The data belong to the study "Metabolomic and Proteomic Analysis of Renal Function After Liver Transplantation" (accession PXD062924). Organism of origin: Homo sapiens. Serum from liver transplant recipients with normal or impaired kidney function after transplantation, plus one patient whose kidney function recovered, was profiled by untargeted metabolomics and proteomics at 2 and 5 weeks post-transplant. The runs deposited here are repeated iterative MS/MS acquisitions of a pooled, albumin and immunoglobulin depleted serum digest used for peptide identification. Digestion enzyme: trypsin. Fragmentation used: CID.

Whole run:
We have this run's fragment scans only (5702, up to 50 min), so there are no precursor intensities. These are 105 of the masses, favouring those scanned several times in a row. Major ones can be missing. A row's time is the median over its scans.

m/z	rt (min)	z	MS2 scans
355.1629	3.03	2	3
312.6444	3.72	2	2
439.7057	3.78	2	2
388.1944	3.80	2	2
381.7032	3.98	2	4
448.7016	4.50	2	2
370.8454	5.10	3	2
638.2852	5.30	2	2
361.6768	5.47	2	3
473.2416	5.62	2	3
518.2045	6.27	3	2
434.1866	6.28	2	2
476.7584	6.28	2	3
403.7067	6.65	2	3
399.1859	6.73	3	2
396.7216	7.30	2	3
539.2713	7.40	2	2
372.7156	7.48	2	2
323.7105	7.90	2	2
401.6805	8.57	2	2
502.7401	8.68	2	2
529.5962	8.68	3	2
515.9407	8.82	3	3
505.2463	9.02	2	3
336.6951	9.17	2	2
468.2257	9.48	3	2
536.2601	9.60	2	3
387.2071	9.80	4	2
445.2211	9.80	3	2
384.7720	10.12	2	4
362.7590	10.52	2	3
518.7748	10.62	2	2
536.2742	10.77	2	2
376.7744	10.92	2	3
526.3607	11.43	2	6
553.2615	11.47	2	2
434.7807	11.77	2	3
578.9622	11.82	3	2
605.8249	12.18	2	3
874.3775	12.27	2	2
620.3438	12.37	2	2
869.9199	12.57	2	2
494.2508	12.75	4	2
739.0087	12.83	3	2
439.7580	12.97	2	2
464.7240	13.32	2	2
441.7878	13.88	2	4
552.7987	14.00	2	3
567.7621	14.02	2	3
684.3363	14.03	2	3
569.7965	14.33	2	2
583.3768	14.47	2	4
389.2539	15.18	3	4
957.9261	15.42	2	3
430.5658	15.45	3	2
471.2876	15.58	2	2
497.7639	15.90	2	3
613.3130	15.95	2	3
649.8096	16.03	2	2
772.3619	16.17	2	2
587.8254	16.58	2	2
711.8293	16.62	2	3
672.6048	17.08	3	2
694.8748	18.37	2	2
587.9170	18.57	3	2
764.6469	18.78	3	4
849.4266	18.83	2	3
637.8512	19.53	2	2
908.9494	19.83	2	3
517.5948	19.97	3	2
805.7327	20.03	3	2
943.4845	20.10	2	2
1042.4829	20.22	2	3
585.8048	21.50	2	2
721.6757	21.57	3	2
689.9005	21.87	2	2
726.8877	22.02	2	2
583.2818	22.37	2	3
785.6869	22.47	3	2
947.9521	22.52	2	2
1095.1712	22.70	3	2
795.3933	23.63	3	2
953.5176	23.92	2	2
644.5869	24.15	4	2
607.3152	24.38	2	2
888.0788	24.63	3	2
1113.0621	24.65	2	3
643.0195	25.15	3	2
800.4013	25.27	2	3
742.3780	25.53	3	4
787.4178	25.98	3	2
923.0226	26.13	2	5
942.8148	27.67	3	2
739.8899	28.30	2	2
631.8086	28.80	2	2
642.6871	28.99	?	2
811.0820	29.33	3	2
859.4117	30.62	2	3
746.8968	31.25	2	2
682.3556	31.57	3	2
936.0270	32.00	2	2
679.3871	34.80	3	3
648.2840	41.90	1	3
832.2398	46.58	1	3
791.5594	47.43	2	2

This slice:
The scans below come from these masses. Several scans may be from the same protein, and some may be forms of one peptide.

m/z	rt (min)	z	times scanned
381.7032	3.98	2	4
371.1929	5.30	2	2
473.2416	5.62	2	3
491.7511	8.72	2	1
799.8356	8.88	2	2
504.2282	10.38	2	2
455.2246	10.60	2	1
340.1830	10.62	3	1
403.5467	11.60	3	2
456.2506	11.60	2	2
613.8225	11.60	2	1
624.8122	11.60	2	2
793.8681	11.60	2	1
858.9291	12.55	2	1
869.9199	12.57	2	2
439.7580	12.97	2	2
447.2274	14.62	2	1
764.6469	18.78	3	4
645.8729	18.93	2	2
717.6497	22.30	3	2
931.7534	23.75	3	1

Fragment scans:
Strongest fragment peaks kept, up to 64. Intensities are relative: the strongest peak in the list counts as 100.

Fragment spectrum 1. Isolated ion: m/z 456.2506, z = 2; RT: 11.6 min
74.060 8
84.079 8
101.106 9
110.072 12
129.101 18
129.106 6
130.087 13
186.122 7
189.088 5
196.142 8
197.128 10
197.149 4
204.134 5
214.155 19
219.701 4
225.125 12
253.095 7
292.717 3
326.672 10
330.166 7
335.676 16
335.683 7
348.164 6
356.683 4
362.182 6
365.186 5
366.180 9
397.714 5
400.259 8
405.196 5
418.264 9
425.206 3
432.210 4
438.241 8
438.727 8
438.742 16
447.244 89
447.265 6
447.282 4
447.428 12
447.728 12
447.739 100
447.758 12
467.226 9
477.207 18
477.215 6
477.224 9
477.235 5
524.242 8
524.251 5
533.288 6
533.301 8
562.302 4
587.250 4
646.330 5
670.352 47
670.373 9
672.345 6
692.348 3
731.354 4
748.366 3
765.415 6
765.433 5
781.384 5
Fragment annotation: 74.060 = imm T, 101.106 = imm K, 110.072 = imm H, 129.101 = y(1)-H2O+, 130.087 = y(1)-NH3+, 186.122 = y(2)-H2O+, 204.134 = y(2)+, 214.155 = a(2)+, 225.125 = b(2)-NH3+, 326.672 = y(6)-H2O++, 330.166 = int(DIT), 335.676 = y(6)++, 362.182 = b(3)-NH3+, 400.259 = y(4)-H2O+, 418.264 = y(4)+, 447.244 = parent-H2O++, 447.739 = parent-NH3++, 467.226 = int(HDIT), 477.207 = b(4)-NH3+, 533.288 = y(5)+, 670.352 = y(6)+, 748.366 = b(7)-NH3+, 765.433 = y(7)-H2O+
Suggested sequence: QIHDITGK (confidence 95%)
From: Fibrinogen gamma chain (FGG, P02679)

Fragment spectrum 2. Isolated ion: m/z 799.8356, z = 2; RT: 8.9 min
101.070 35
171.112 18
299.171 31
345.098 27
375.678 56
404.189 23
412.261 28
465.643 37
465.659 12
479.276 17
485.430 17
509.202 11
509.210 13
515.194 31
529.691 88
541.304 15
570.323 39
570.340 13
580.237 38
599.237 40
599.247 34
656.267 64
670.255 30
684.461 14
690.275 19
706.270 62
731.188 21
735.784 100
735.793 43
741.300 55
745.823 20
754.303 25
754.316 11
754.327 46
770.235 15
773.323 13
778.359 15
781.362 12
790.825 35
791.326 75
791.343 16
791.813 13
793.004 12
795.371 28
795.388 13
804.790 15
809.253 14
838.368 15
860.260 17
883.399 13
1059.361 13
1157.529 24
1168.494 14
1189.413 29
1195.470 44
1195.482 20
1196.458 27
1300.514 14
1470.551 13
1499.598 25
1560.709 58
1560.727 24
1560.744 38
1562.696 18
Fragment annotation: 101.070 = imm Q, 171.112 = b(2)+, 299.171 = b(3)+, 404.189 = y(3)+, 412.261 = b(4)+, 529.691 = y(8)++, 541.304 = b(5)+, 706.270 = y(11)-NH3++, 741.300 = y(12)-H2O++, 790.825 = parent-H2O++, 791.326 = parent-NH3++, 883.399 = b(8)-NH3+, 1195.470 = b(10)+, 1300.514 = y(10)+, 1499.598 = y(12)+
Suggested sequence: VAQLEAQC[Carbamidomethyl]QEPC[Carbamidomethyl]K and a calcium ion in place of two protons (+37.947 Da), position not fixed by the fragments (confidence 85%) or other (confidence 15%)
From: Fibrinogen gamma chain (FGG, P02679)

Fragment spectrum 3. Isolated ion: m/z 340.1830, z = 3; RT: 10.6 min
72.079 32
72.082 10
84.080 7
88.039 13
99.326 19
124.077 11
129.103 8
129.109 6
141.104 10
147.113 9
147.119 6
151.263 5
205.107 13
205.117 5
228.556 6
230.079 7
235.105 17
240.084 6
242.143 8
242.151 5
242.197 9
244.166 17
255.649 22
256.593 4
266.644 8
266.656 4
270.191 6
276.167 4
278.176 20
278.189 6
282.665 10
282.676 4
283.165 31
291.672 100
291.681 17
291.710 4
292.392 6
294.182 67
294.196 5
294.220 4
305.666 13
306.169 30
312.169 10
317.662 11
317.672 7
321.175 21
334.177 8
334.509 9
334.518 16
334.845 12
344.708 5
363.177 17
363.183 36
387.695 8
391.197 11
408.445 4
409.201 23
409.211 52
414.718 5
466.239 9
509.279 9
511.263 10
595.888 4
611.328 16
Fragment annotation: 72.079 = imm V, 84.080 = imm K-NH3, 88.039 = imm D, 129.103 = y(1)-H2O+, 147.113 = y(1)+, 205.107 = y(3)++, 242.197 = a(2)+, 270.191 = b(2)+, 294.182 = y(2)+, 305.666 = b(6)++, 317.662 = y(6)++, 334.177 = parent-H2O+++, 334.509 = parent-NH3+++, 363.183 = b(7)++, 391.197 = y(3)-H2O+, 409.211 = y(3)+, 511.263 = b(5)+
Suggested sequence: RLDGS[Dehydrated]VDFK (confidence 50%) or RLD[Dehydrated]GSVDFK (confidence 30%) or RLDGSVD[Dehydrated]FK (confidence 5%) or other (confidence 15%)
The site of the modification is ambiguous.
From: Fibrinogen gamma chain (FGG, P02679)

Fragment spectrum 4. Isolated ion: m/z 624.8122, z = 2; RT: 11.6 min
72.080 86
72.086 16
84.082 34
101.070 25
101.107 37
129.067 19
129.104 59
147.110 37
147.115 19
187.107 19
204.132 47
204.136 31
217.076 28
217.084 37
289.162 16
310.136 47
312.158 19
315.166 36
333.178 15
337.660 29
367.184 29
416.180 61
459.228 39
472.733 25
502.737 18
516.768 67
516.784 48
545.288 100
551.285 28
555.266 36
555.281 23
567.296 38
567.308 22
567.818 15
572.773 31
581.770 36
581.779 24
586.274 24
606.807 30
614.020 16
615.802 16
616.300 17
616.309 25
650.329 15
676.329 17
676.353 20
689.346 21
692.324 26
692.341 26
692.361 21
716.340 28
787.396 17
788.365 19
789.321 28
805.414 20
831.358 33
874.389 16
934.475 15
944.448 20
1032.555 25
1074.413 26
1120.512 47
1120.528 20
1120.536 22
Fragment annotation: 72.080 = imm V, 84.082 = imm K-NH3, 101.070 = imm Q, 101.107 = imm K, 129.104 = y(1)-H2O+, 147.115 = y(1)+, 187.107 = y(2)-NH3+, 204.136 = y(2)+, 217.084 = b(2)+, 337.660 = y(6)-H2O++, 416.180 = b(7)++, 472.733 = b(8)++, 516.784 = y(9)++, 555.281 = y(5)+, 567.296 = y(10)++, 615.802 = parent-H2O++, 616.300 = parent-NH3++, 676.353 = b(6)-H2O+, 692.341 = y(6)+, 787.396 = y(7)-H2O+, 805.414 = y(7)+, 831.358 = b(7)+, 944.448 = b(8)+, 1032.555 = y(9)+
Suggested sequence: DTVQIHDITGK plus a sodium ion in place of a proton (+21.982 Da), site not determined (confidence 90%)
From: Fibrinogen gamma chain (FGG, P02679)

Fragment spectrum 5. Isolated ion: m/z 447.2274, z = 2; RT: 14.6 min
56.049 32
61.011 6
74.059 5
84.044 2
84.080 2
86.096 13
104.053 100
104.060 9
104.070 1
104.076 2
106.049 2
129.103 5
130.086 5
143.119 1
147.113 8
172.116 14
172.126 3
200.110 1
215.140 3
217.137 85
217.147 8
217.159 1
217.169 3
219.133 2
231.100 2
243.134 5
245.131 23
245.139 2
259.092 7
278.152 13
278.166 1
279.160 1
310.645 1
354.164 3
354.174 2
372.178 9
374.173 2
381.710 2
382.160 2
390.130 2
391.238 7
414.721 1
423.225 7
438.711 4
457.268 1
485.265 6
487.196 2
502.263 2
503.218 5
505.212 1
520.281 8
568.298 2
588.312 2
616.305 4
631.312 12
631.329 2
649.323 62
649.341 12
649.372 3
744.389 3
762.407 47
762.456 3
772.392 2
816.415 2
Fragment annotation: 84.044 = imm E-H2O, 84.080 = imm K-NH3, 86.096 = imm L/I, 104.053 = imm M, 129.103 = y(1)-H2O+, 130.086 = y(1)-NH3+, 147.113 = y(1)+, 215.140 = int(LE-CO), 217.137 = a(2)+, 231.100 = int(EE-CO), 243.134 = int(LE), 245.131 = b(2)+, 259.092 = int(EE), 278.152 = y(2)+, 354.164 = int(LEE-H2O), 372.178 = int(LEE), 374.173 = b(3)+, 381.710 = y(6)++, 391.238 = y(3)+, 438.711 = parent-NH3++, 485.265 = int(LEEI), 503.218 = b(4)+, 520.281 = y(4)+, 588.312 = a(5)+, 616.305 = b(5)+, 631.312 = y(5)-H2O+, 649.323 = y(5)+, 744.389 = y(6)-H2O+, 762.407 = y(6)+
Suggested sequence: MLEEIMK (confidence 99%)
From: Fibrinogen gamma chain (FGG, P02679)

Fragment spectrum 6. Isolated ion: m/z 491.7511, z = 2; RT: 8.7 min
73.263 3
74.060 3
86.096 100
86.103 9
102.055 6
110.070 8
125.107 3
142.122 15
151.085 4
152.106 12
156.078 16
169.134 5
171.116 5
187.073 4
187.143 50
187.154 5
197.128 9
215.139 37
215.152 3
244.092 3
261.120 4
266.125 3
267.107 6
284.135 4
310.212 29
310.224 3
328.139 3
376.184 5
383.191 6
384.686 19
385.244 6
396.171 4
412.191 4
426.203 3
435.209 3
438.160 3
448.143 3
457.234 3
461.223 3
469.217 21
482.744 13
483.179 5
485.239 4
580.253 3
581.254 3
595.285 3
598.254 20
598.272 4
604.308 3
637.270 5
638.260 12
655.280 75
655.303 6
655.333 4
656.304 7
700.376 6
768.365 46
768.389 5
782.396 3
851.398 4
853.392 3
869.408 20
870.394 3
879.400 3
Fragment annotation: 74.060 = imm T, 86.096 = imm L/I, 102.055 = imm E, 110.070 = imm H, 156.078 = y(1)+, 187.073 = int(GE), 187.143 = a(2)+, 197.128 = b(2)-H2O+, 215.139 = b(2)+, 244.092 = int(GEG), 266.125 = y(2)-H2O+, 267.107 = y(2)-NH3+, 284.135 = y(2)+, 310.212 = b(3)-H2O+, 328.139 = y(6)++, 384.686 = y(7)++, 385.244 = b(4)+, 412.191 = y(3)+, 426.203 = y(8)-H2O++, 435.209 = y(8)++, 469.217 = y(4)+, 482.744 = parent-H2O++, 580.253 = y(5)-H2O+, 598.254 = y(5)+, 637.270 = y(6)-H2O+, 638.260 = y(6)-NH3+, 655.280 = y(6)+, 768.365 = y(7)+, 851.398 = y(8)-H2O+, 869.408 = y(8)+
Suggested sequence: LTIGEGQQH (confidence 99%)
From: Fibrinogen gamma chain (FGG, P02679)

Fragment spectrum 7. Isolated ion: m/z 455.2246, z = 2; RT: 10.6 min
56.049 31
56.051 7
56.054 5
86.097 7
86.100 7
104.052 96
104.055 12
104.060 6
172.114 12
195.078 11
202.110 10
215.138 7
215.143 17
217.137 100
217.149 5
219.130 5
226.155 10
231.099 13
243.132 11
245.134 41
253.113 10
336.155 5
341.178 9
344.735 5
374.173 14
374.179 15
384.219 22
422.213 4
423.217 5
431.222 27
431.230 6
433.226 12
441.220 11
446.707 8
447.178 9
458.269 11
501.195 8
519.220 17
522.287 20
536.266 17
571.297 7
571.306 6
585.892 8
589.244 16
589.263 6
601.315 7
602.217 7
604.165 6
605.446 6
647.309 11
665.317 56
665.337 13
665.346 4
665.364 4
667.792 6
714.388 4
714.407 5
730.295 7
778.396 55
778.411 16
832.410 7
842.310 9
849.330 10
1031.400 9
Compared with scan 5, the neutral mass is about 15.99 Da heavier. The peaks in common include scan 5's b(2)+ and b(3)+. Shifted by that mass: scan 5's y(4)+ to 536.266, y(5)+ to 665.317, y(6)+ to 778.396.
Fragment annotation: 86.097 = imm L/I, 104.052 = imm M, 215.138 = int(LE-CO), 217.137 = a(2)+, 243.132 = int(LE), 245.134 = b(2)+, 374.173 = b(3)+, 446.707 = parent-NH3++, 536.266 = y(4)+, 601.315 = y(5)-CH4SO+, 647.309 = y(5)-H2O+, 665.317 = y(5)+, 778.396 = y(6)+
Suggested sequence: MLEEIM[Oxidation]K (confidence 85%) or other (confidence 15%)
From: Fibrinogen gamma chain (FGG, P02679)

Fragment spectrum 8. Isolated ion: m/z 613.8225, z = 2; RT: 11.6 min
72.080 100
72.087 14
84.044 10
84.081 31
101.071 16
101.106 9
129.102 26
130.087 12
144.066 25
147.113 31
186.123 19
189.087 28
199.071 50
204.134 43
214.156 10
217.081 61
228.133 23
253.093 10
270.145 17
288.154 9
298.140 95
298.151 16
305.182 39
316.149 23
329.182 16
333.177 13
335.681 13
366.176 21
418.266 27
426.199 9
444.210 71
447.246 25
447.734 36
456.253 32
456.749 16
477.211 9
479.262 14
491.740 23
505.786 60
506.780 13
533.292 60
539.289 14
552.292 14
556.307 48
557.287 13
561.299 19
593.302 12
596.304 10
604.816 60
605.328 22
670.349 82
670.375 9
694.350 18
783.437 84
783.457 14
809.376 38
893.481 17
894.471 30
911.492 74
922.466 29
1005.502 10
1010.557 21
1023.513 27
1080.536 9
Relative to scan 4, the neutral mass is about 21.98 Da lighter. Recurring here: scan 4's b(2)+, y(1)+ and y(2)+. Shifted by that mass: that scan's b(7)+ to 809.376, b(8)+ to 922.466, y(5)+ to 533.292, y(6)+ to 670.349, y(7)+ to 783.437.
Fragment annotation: 72.080 = imm V, 84.044 = imm Q-NH3, 84.081 = imm K-NH3, 101.071 = imm Q, 101.106 = imm K, 129.102 = y(1)-H2O+, 130.087 = y(1)-NH3+, 147.113 = y(1)+, 186.123 = y(2)-H2O+, 189.087 = a(2)+, 199.071 = b(2)-H2O+, 204.134 = y(2)+, 217.081 = b(2)+, 228.133 = int(VQ), 253.093 = int(HD), 288.154 = a(3)+, 298.140 = b(3)-H2O+, 305.182 = y(3)+, 316.149 = b(3)+, 329.182 = int(TVQ), 335.681 = y(6)++, 366.176 = int(IHD), 418.266 = y(4)+, 426.199 = b(4)-H2O+, 444.210 = b(4)+, 447.246 = y(8)-H2O++, 447.734 = y(8)-NH3++, 456.253 = y(8)++, 479.262 = int(IHDI), 505.786 = y(9)++, 533.292 = y(5)+, 539.289 = b(5)-H2O+, 556.307 = y(10)++, 557.287 = b(5)+, 604.816 = parent-H2O++, 670.349 = y(6)+, 694.350 = b(6)+, 783.437 = y(7)+, 809.376 = b(7)+, 893.481 = y(8)-H2O+, 894.471 = y(8)-NH3+, 911.492 = y(8)+, 922.466 = b(8)+, 1005.502 = b(9)-H2O+, 1010.557 = y(9)+, 1023.513 = b(9)+, 1080.536 = b(10)+
Suggested sequence: DTVQIHDITGK (confidence 99%)
From: Fibrinogen gamma chain (FGG, P02679)

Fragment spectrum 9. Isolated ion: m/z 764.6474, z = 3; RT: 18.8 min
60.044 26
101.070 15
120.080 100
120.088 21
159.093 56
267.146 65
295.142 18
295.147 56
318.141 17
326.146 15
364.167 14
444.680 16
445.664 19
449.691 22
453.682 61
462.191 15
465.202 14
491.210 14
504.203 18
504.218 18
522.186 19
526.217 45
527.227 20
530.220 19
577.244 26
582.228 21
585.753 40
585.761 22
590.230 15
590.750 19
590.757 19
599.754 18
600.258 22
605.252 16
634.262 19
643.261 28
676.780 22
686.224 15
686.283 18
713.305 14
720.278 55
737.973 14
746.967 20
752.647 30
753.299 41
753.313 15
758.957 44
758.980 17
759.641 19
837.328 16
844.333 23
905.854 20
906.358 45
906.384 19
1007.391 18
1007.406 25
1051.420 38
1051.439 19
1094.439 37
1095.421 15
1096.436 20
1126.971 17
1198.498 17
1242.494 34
Fragment annotation: 60.044 = imm S, 101.070 = imm Q, 120.080 = imm F, 159.093 = imm W, 267.146 = a(2)+, 295.142 = b(2)+, 326.146 = int(TSH), 444.680 = y(7)-H2O++, 453.682 = y(7)++, 462.191 = b(8)++, 491.210 = y(4)+, 504.203 = y(8)++, 526.217 = b(9)++, 590.750 = b(10)-H2O++, 599.754 = b(10)++, 600.258 = b(10)++ iso1, 605.252 = y(5)+, 634.262 = b(11)-H2O++, 643.261 = b(11)++, 676.780 = y(11)-NH3++, 720.278 = y(6)+, 758.980 = parent-NH3+++, 906.358 = y(7)+, 1007.391 = b(17)-NH3++, 1007.406 = y(8)+, 1051.439 = b(9)+, 1094.439 = y(9)+, 1198.498 = b(10)+
Suggested sequence: FFTSHN[Deamidated]GMQFSTWDNDNDK (confidence 95%)
From: Fibrinogen gamma chain (FGG, P02679)

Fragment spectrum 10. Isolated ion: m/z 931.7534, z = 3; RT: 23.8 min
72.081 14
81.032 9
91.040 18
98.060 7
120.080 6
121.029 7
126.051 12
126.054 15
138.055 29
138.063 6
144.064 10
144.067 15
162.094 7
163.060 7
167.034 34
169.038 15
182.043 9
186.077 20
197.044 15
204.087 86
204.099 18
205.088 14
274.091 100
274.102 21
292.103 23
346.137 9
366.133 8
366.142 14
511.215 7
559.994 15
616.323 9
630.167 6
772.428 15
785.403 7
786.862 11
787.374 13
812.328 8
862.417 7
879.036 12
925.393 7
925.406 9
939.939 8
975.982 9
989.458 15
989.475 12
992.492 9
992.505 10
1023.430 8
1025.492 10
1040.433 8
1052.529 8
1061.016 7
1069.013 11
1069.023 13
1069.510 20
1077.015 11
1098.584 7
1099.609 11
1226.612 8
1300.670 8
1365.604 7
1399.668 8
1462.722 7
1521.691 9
Fragment annotation: none
Suggested sequence: none found

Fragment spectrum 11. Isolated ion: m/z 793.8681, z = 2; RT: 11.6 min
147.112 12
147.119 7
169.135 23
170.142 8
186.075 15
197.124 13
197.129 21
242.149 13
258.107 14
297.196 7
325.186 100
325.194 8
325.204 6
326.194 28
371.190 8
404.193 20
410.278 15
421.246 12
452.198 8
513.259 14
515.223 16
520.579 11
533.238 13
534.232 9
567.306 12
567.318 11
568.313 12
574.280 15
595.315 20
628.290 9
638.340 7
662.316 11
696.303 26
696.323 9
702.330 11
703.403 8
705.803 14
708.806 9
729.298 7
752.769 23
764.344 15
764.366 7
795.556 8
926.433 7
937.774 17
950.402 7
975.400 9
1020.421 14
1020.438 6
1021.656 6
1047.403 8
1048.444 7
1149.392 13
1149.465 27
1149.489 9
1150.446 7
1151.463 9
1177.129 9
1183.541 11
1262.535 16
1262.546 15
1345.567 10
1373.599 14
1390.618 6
Fragment annotation: 147.112 = y(1)+, 169.135 = a(2)+, 197.129 = b(2)+, 297.196 = a(3)+, 325.186 = b(3)+, 371.190 = int(QLE), 404.193 = y(3)+, 421.246 = b(4)-NH3+, 515.223 = y(4)-H2O+, 533.238 = y(4)+, 567.318 = b(5)+, 638.340 = b(6)+, 926.433 = b(8)+, 1020.421 = y(8)+, 1149.465 = y(9)+, 1183.541 = b(10)+, 1262.546 = y(10)+, 1373.599 = y(11)-NH3+, 1390.618 = y(11)+
Suggested sequence: [Delta:H(2)C(2)]-VAQLEAQC[Carbamidomethyl]QEPC[Carbamidomethyl]K (confidence 85%) or other (confidence 15%)
From: Fibrinogen gamma chain (FGG, P02679)

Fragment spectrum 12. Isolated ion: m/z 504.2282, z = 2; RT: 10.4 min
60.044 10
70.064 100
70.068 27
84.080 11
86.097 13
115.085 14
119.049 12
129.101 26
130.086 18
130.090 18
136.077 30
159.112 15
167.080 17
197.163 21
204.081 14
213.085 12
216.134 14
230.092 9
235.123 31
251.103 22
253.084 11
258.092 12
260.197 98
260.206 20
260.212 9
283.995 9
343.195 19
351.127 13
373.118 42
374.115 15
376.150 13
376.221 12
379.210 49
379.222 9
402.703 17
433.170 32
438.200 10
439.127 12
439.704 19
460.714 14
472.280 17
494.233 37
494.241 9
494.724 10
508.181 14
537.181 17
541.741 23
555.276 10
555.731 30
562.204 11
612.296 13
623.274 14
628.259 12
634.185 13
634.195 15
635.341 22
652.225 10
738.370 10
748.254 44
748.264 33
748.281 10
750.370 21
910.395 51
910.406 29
Fragment annotation: 70.064 = imm P, 84.080 = imm K-NH3, 86.097 = imm L/I, 130.086 = y(1)-NH3+, 136.077 = imm Y, 258.092 = b(2)+, 260.197 = y(2)+, 373.118 = b(3)+, 376.150 = int(DYP), 439.127 = int(C[Carbamidomethyl]DY), 472.280 = y(4)+, 635.341 = y(5)+, 748.264 = b(6)+, 750.370 = y(6)+, 910.395 = y(7)+
Suggested sequence: PC[Carbamidomethyl]DYPDIK (confidence 98%)
From: Complement factor H (CFH, P08603)

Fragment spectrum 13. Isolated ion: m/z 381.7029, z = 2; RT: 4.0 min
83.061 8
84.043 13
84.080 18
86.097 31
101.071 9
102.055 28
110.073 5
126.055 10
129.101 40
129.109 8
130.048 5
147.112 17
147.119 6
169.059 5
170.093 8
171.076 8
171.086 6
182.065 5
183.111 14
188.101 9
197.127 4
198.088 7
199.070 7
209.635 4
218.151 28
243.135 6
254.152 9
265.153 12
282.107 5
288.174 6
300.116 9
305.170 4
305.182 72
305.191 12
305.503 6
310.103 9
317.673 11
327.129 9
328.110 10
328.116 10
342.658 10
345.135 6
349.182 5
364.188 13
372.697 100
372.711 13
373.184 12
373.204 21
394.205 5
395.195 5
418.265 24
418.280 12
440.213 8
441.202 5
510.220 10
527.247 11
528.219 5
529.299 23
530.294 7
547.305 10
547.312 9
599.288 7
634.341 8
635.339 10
Fragment annotation: 84.043 = imm E-H2O, 84.080 = imm K-NH3, 86.097 = imm L/I, 101.071 = a(1)+, 102.055 = imm E, 129.101 = y(1)-H2O+, 147.112 = y(1)+, 188.101 = a(2)+, 198.088 = b(2)-H2O+, 199.070 = b(2)-NH3+, 209.635 = y(4)++, 218.151 = y(2)+, 243.135 = int(EL), 265.153 = y(5)-H2O++, 305.182 = y(3)+, 317.673 = y(6)++, 327.129 = b(3)-H2O+, 328.116 = b(3)-NH3+, 345.135 = b(3)+, 372.697 = parent-H2O++, 373.184 = parent-NH3++, 418.265 = y(4)+, 440.213 = b(4)-H2O+, 441.202 = b(4)-NH3+, 527.247 = b(5)-H2O+, 529.299 = y(5)-H2O+, 547.312 = y(5)+, 634.341 = y(6)+
Suggested sequence: QSELSAK (confidence 99%)
From: Apolipoprotein C-I (APOC1, P02654)

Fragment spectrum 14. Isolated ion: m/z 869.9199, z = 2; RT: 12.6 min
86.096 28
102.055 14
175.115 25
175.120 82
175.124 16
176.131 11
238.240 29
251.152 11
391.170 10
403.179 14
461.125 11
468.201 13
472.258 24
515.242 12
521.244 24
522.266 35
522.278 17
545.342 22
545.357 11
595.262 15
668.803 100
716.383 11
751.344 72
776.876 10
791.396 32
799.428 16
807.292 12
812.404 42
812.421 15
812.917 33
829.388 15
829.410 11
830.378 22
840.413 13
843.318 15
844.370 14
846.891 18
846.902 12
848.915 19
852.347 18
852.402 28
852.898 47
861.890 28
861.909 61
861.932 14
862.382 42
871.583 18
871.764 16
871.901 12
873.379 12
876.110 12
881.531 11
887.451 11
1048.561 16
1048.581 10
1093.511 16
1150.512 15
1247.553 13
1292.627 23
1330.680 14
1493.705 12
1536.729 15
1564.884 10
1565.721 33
Fragment annotation: none
Suggested sequence: no confident match

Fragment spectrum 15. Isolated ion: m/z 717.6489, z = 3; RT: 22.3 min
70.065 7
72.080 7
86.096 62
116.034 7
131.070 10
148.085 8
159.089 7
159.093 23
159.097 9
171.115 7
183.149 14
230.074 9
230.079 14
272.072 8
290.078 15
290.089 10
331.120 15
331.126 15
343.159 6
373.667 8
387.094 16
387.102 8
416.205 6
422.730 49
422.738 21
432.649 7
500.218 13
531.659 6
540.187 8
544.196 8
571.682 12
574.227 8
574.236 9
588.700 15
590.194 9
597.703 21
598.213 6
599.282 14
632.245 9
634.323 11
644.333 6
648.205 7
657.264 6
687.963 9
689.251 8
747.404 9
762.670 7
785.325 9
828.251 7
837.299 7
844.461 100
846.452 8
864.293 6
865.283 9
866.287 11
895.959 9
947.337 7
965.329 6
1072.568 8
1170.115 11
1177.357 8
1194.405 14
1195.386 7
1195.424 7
Fragment annotation: 70.065 = imm P, 72.080 = imm V, 86.096 = imm L/I, 159.093 = imm W, 230.079 = int(ND), 272.072 = b(2)-H2O+, 290.078 = b(2)+, 331.126 = int(TND), 343.159 = int(NDI), 387.094 = b(3)-H2O+, 422.730 = y(7)++, 500.218 = int(PIC[Carbamidomethyl]E), 599.282 = int(PIC[Carbamidomethyl]EV), 634.323 = y(5)+, 644.333 = y(11)++, 747.404 = y(6)+, 844.461 = y(7)+, 864.293 = b(7)+, 965.329 = b(8)+, 1072.568 = y(9)+, 1177.357 = b(10)-NH3+, 1194.405 = b(10)+
Suggested sequence: EC[Carbamidomethyl]DTDGWTNDIPIC[Carbamidomethyl]EVVK (confidence 90%)
From: Complement factor H (CFH, P08603)

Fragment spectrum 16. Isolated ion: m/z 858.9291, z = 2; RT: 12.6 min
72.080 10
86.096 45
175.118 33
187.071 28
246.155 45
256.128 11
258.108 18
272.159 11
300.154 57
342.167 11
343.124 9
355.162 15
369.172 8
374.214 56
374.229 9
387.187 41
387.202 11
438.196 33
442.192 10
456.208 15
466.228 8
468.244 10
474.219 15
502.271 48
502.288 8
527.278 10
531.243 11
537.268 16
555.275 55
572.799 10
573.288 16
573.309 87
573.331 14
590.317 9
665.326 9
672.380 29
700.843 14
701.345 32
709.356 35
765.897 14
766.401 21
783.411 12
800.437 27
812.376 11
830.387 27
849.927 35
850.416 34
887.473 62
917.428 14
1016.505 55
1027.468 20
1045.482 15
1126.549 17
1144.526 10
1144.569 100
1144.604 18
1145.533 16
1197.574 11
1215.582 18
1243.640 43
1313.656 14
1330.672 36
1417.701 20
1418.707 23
Fragment annotation: 72.080 = imm V, 86.096 = imm L/I, 175.118 = y(1)+, 187.071 = b(2)+, 246.155 = y(2)+, 258.108 = int(QE), 272.159 = a(3)+, 300.154 = b(3)+, 369.172 = b(4)-H2O+, 374.214 = y(3)+, 387.187 = b(4)+, 456.208 = b(5)-H2O+, 474.219 = b(5)+, 502.271 = y(4)+, 555.275 = b(6)-H2O+, 573.288 = b(6)+, 573.309 = y(5)+, 672.380 = y(6)+, 700.843 = y(13)-NH3++, 701.345 = b(7)+, 709.356 = y(13)++, 765.897 = y(14)++, 766.401 = y(14)++ iso1, 783.411 = y(7)-NH3+, 800.437 = y(7)+, 812.376 = b(8)-H2O+, 830.387 = b(8)+, 849.927 = parent-H2O++, 850.416 = parent-NH3++, 887.473 = y(8)+, 917.428 = b(9)+, 1016.505 = y(9)+, 1027.468 = b(10)-H2O+, 1045.482 = b(10)+, 1197.574 = b(12)-H2O+, 1215.582 = b(12)+, 1243.640 = y(11)+, 1313.656 = y(12)-NH3+, 1330.672 = y(12)+, 1417.701 = y(13)+, 1418.707 = y(13)+ iso1
Suggested sequence: DALSSVQESQVAQQAR (confidence 99%)
From: Apolipoprotein C-III (APOC3, P02656)

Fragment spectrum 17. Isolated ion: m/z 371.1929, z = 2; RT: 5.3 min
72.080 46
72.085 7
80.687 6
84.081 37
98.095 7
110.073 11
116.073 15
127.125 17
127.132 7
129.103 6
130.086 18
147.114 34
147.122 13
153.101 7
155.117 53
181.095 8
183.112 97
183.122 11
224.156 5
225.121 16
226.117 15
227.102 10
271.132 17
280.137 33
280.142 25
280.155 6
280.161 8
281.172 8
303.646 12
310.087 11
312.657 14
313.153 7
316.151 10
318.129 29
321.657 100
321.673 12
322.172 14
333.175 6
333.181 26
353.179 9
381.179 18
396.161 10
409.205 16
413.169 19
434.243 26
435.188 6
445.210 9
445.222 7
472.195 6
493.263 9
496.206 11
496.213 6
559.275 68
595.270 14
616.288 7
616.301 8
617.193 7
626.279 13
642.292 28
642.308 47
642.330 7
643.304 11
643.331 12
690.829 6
Fragment annotation: 72.080 = imm V, 84.081 = imm K-NH3, 98.095 = a(1)+, 129.103 = y(1)-H2O+, 130.086 = y(1)-NH3+, 147.114 = y(1)+, 155.117 = a(2)+, 183.112 = b(2)+, 271.132 = y(5)-H2O++, 280.142 = y(5)++, 280.161 = b(3)+, 316.151 = y(3)-NH3+, 333.175 = y(3)+, 409.205 = b(4)+, 559.275 = y(5)+, 595.270 = b(6)+, 616.288 = y(6)+
Suggested sequence: [Delta:H(2)C(2)]-VGPEADK (confidence 30%) or other (confidence 70%)
From: Fibrinogen gamma chain (FGG, P02679), if the peptide is right

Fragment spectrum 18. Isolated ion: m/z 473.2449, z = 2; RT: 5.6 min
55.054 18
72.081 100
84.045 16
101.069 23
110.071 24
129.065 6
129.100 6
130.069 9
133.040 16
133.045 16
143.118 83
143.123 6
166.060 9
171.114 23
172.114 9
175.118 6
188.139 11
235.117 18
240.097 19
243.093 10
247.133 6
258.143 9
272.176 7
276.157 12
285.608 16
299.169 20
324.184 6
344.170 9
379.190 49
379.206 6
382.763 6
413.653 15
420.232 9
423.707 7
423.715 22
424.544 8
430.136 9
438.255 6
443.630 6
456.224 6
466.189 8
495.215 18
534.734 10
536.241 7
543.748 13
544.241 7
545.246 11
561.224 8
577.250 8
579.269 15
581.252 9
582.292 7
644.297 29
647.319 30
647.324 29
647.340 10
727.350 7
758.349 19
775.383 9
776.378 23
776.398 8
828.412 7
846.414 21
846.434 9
Fragment annotation: 72.081 = imm V, 84.045 = imm E-H2O, 101.069 = imm Q, 129.100 = y(1)-H2O+, 143.118 = a(2)+, 171.114 = b(2)+, 258.143 = y(2)-H2O+, 276.157 = y(2)+, 299.169 = b(3)+, 379.190 = y(6)-H2O++, 423.715 = y(7)++, 647.324 = y(5)+, 758.349 = y(6)-NH3+, 775.383 = y(6)+, 828.412 = y(7)-H2O+, 846.414 = y(7)+
Suggested sequence: VAQELEEK (confidence 85%) or other (confidence 15%)
From: Apolipoprotein L1 (APOL1, O14791)

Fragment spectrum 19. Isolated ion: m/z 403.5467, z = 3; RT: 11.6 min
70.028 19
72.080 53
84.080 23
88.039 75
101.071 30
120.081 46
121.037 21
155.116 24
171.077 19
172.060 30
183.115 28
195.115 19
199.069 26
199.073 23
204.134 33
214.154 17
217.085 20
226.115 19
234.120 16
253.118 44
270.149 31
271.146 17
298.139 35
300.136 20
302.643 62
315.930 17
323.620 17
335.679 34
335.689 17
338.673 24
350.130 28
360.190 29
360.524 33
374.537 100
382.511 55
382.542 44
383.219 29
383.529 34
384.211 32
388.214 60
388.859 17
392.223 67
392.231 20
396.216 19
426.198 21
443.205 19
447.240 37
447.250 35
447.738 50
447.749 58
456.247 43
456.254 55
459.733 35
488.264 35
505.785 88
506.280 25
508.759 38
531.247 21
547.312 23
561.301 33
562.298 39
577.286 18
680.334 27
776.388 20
Compared with scan 8, this peptide measures about 18.01 Da lighter. Recurring here: that scan's y(2)+, y(6)++, y(8)++ and y(9)++. Shifted by that mass, divided by the ion's charge: scan 8's b(2)+ to 199.073, b(3)+ to 298.139, b(4)+ to 426.198, y(10)++ to 547.312.
Fragment annotation: 72.080 = imm V, 84.080 = imm K-NH3, 88.039 = a(1)+, 101.071 = imm Q, 171.077 = a(2)+, 199.073 = b(2)+, 204.134 = y(2)+, 270.149 = a(3)+, 298.139 = b(3)+, 335.679 = y(6)++, 338.673 = b(6)++, 383.219 = y(7)-H2O++, 392.223 = y(7)++, 426.198 = b(4)+, 447.250 = y(8)-H2O++, 447.738 = y(8)-NH3++, 456.254 = y(8)++, 505.785 = y(9)++, 547.312 = y(10)++
Suggested sequence: DT[Dehydrated]VQIHDITGK (confidence 60%) or D[Dehydrated]TVQIHDITGK (confidence 20%) or other (confidence 20%)
The site of the modification is ambiguous.
From: Fibrinogen gamma chain (FGG, P02679)

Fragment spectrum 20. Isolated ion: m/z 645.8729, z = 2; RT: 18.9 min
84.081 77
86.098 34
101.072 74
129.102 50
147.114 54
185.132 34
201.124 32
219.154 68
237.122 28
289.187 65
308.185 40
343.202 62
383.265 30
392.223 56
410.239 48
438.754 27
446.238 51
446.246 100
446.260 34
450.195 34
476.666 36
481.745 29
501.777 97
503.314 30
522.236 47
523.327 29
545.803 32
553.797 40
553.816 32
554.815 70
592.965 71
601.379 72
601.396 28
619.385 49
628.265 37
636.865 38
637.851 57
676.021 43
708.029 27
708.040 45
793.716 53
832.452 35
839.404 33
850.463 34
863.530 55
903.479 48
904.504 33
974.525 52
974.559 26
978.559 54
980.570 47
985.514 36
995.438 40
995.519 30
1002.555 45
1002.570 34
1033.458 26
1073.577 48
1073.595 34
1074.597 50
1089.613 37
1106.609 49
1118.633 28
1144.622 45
Fragment annotation: 84.081 = imm K-NH3, 86.098 = imm L/I, 101.072 = imm Q, 129.102 = y(1)-H2O+, 147.114 = y(1)+, 201.124 = y(2)-NH3+, 289.187 = y(3)+, 383.265 = int(VLVA), 450.195 = b(4)+, 553.816 = y(10)++, 636.865 = parent-H2O++, 903.479 = b(8)+, 974.559 = a(9)+, 978.559 = y(9)+, 985.514 = b(9)-NH3+, 1002.555 = b(9)+, 1073.595 = b(10)+, 1106.609 = y(10)+, 1144.622 = b(11)+
Suggested sequence: ALQDQLVLVAAK with a sodium ion in place of a proton (+21.982 Da); the site is not settled (confidence 90%)
From: Angiotensinogen (AGT, P01019)

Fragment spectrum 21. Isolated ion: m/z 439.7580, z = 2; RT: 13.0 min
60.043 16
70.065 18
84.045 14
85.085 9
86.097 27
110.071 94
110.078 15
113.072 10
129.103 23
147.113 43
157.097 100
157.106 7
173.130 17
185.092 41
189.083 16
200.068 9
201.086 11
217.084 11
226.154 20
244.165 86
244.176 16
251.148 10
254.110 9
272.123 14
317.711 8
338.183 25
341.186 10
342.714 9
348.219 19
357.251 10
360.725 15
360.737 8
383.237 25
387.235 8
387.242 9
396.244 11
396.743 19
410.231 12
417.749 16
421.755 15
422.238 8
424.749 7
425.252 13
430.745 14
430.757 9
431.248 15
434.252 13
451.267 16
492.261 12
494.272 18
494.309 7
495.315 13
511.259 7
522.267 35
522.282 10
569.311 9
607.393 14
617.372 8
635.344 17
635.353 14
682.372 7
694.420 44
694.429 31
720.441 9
Fragment annotation: 70.065 = imm P, 86.097 = imm L/I, 110.071 = imm H, 129.103 = y(1)-H2O+, 147.113 = y(1)+, 157.097 = a(2)+, 185.092 = b(2)+, 226.154 = y(2)-H2O+, 244.165 = y(2)+, 338.183 = int(IHS), 387.235 = y(7)-H2O++, 396.244 = y(7)++, 430.757 = parent-H2O++, 431.248 = parent-NH3++, 451.267 = int(IIHS), 635.353 = b(6)+, 694.420 = y(6)+
Suggested sequence: SPIIHSPK (confidence 85%) or other (confidence 15%)
From: Pre-mRNA cleavage complex 2 protein Pcf11 (PCF11, O94913)

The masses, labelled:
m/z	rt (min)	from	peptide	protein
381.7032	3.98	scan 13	QSELSAK	APOC1
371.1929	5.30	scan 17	[Delta:H(2)C(2)]-VGPEADK (only a guess)	FGG, if the peptide is right
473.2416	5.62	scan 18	VAQELEEK	APOL1
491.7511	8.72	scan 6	LTIGEGQQH	FGG
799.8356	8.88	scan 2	VAQLEAQC[Carbamidomethyl]QEPC[Carbamidomethyl]K plus a calcium ion in place of two protons (+37.947 Da), site not determined	FGG
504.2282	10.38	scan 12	PC[Carbamidomethyl]DYPDIK	CFH
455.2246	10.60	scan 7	MLEEIM[Oxidation]K	FGG
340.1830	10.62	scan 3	RLDGS[Dehydrated]VDFK (site uncertain)	FGG
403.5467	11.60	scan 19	DT[Dehydrated]VQIHDITGK (site uncertain)	FGG
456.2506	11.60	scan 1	QIHDITGK	FGG
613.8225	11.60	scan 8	DTVQIHDITGK	FGG
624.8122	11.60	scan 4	DTVQIHDITGK and a sodium ion in place of a proton (+21.982 Da), position not fixed by the fragments	FGG
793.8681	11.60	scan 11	[Delta:H(2)C(2)]-VAQLEAQC[Carbamidomethyl]QEPC[Carbamidomethyl]K	FGG
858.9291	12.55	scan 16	DALSSVQESQVAQQAR	APOC3
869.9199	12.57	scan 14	no label	-
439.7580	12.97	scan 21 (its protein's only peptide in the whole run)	SPIIHSPK	PCF11 (rests on one peptide)
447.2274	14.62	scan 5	MLEEIMK	FGG
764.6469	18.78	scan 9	FFTSHN[Deamidated]GMQFSTWDNDNDK	FGG
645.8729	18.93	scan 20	ALQDQLVLVAAK with a sodium ion in place of a proton (+21.982 Da); the site is not settled	AGT
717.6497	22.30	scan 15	EC[Carbamidomethyl]DTDGWTNDIPIC[Carbamidomethyl]EVVK	CFH
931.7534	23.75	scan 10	no label	-

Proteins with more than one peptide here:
- Scans 1, 2, 3, 4, 5, 6, 7, 8, 9, 11 and 19: 7 peptides of Fibrinogen gamma chain (FGG, P02679). These scans cover residues 115-121, 154-177, 223-231, 329-347 and 418-426 of its 453 residues. Scan 17 may belong here too.
- Scans 12 and 15: 2 peptides of Complement factor H (CFH, P08603). These scans cover residues 128-145 and 324-331 of its 1231 residues.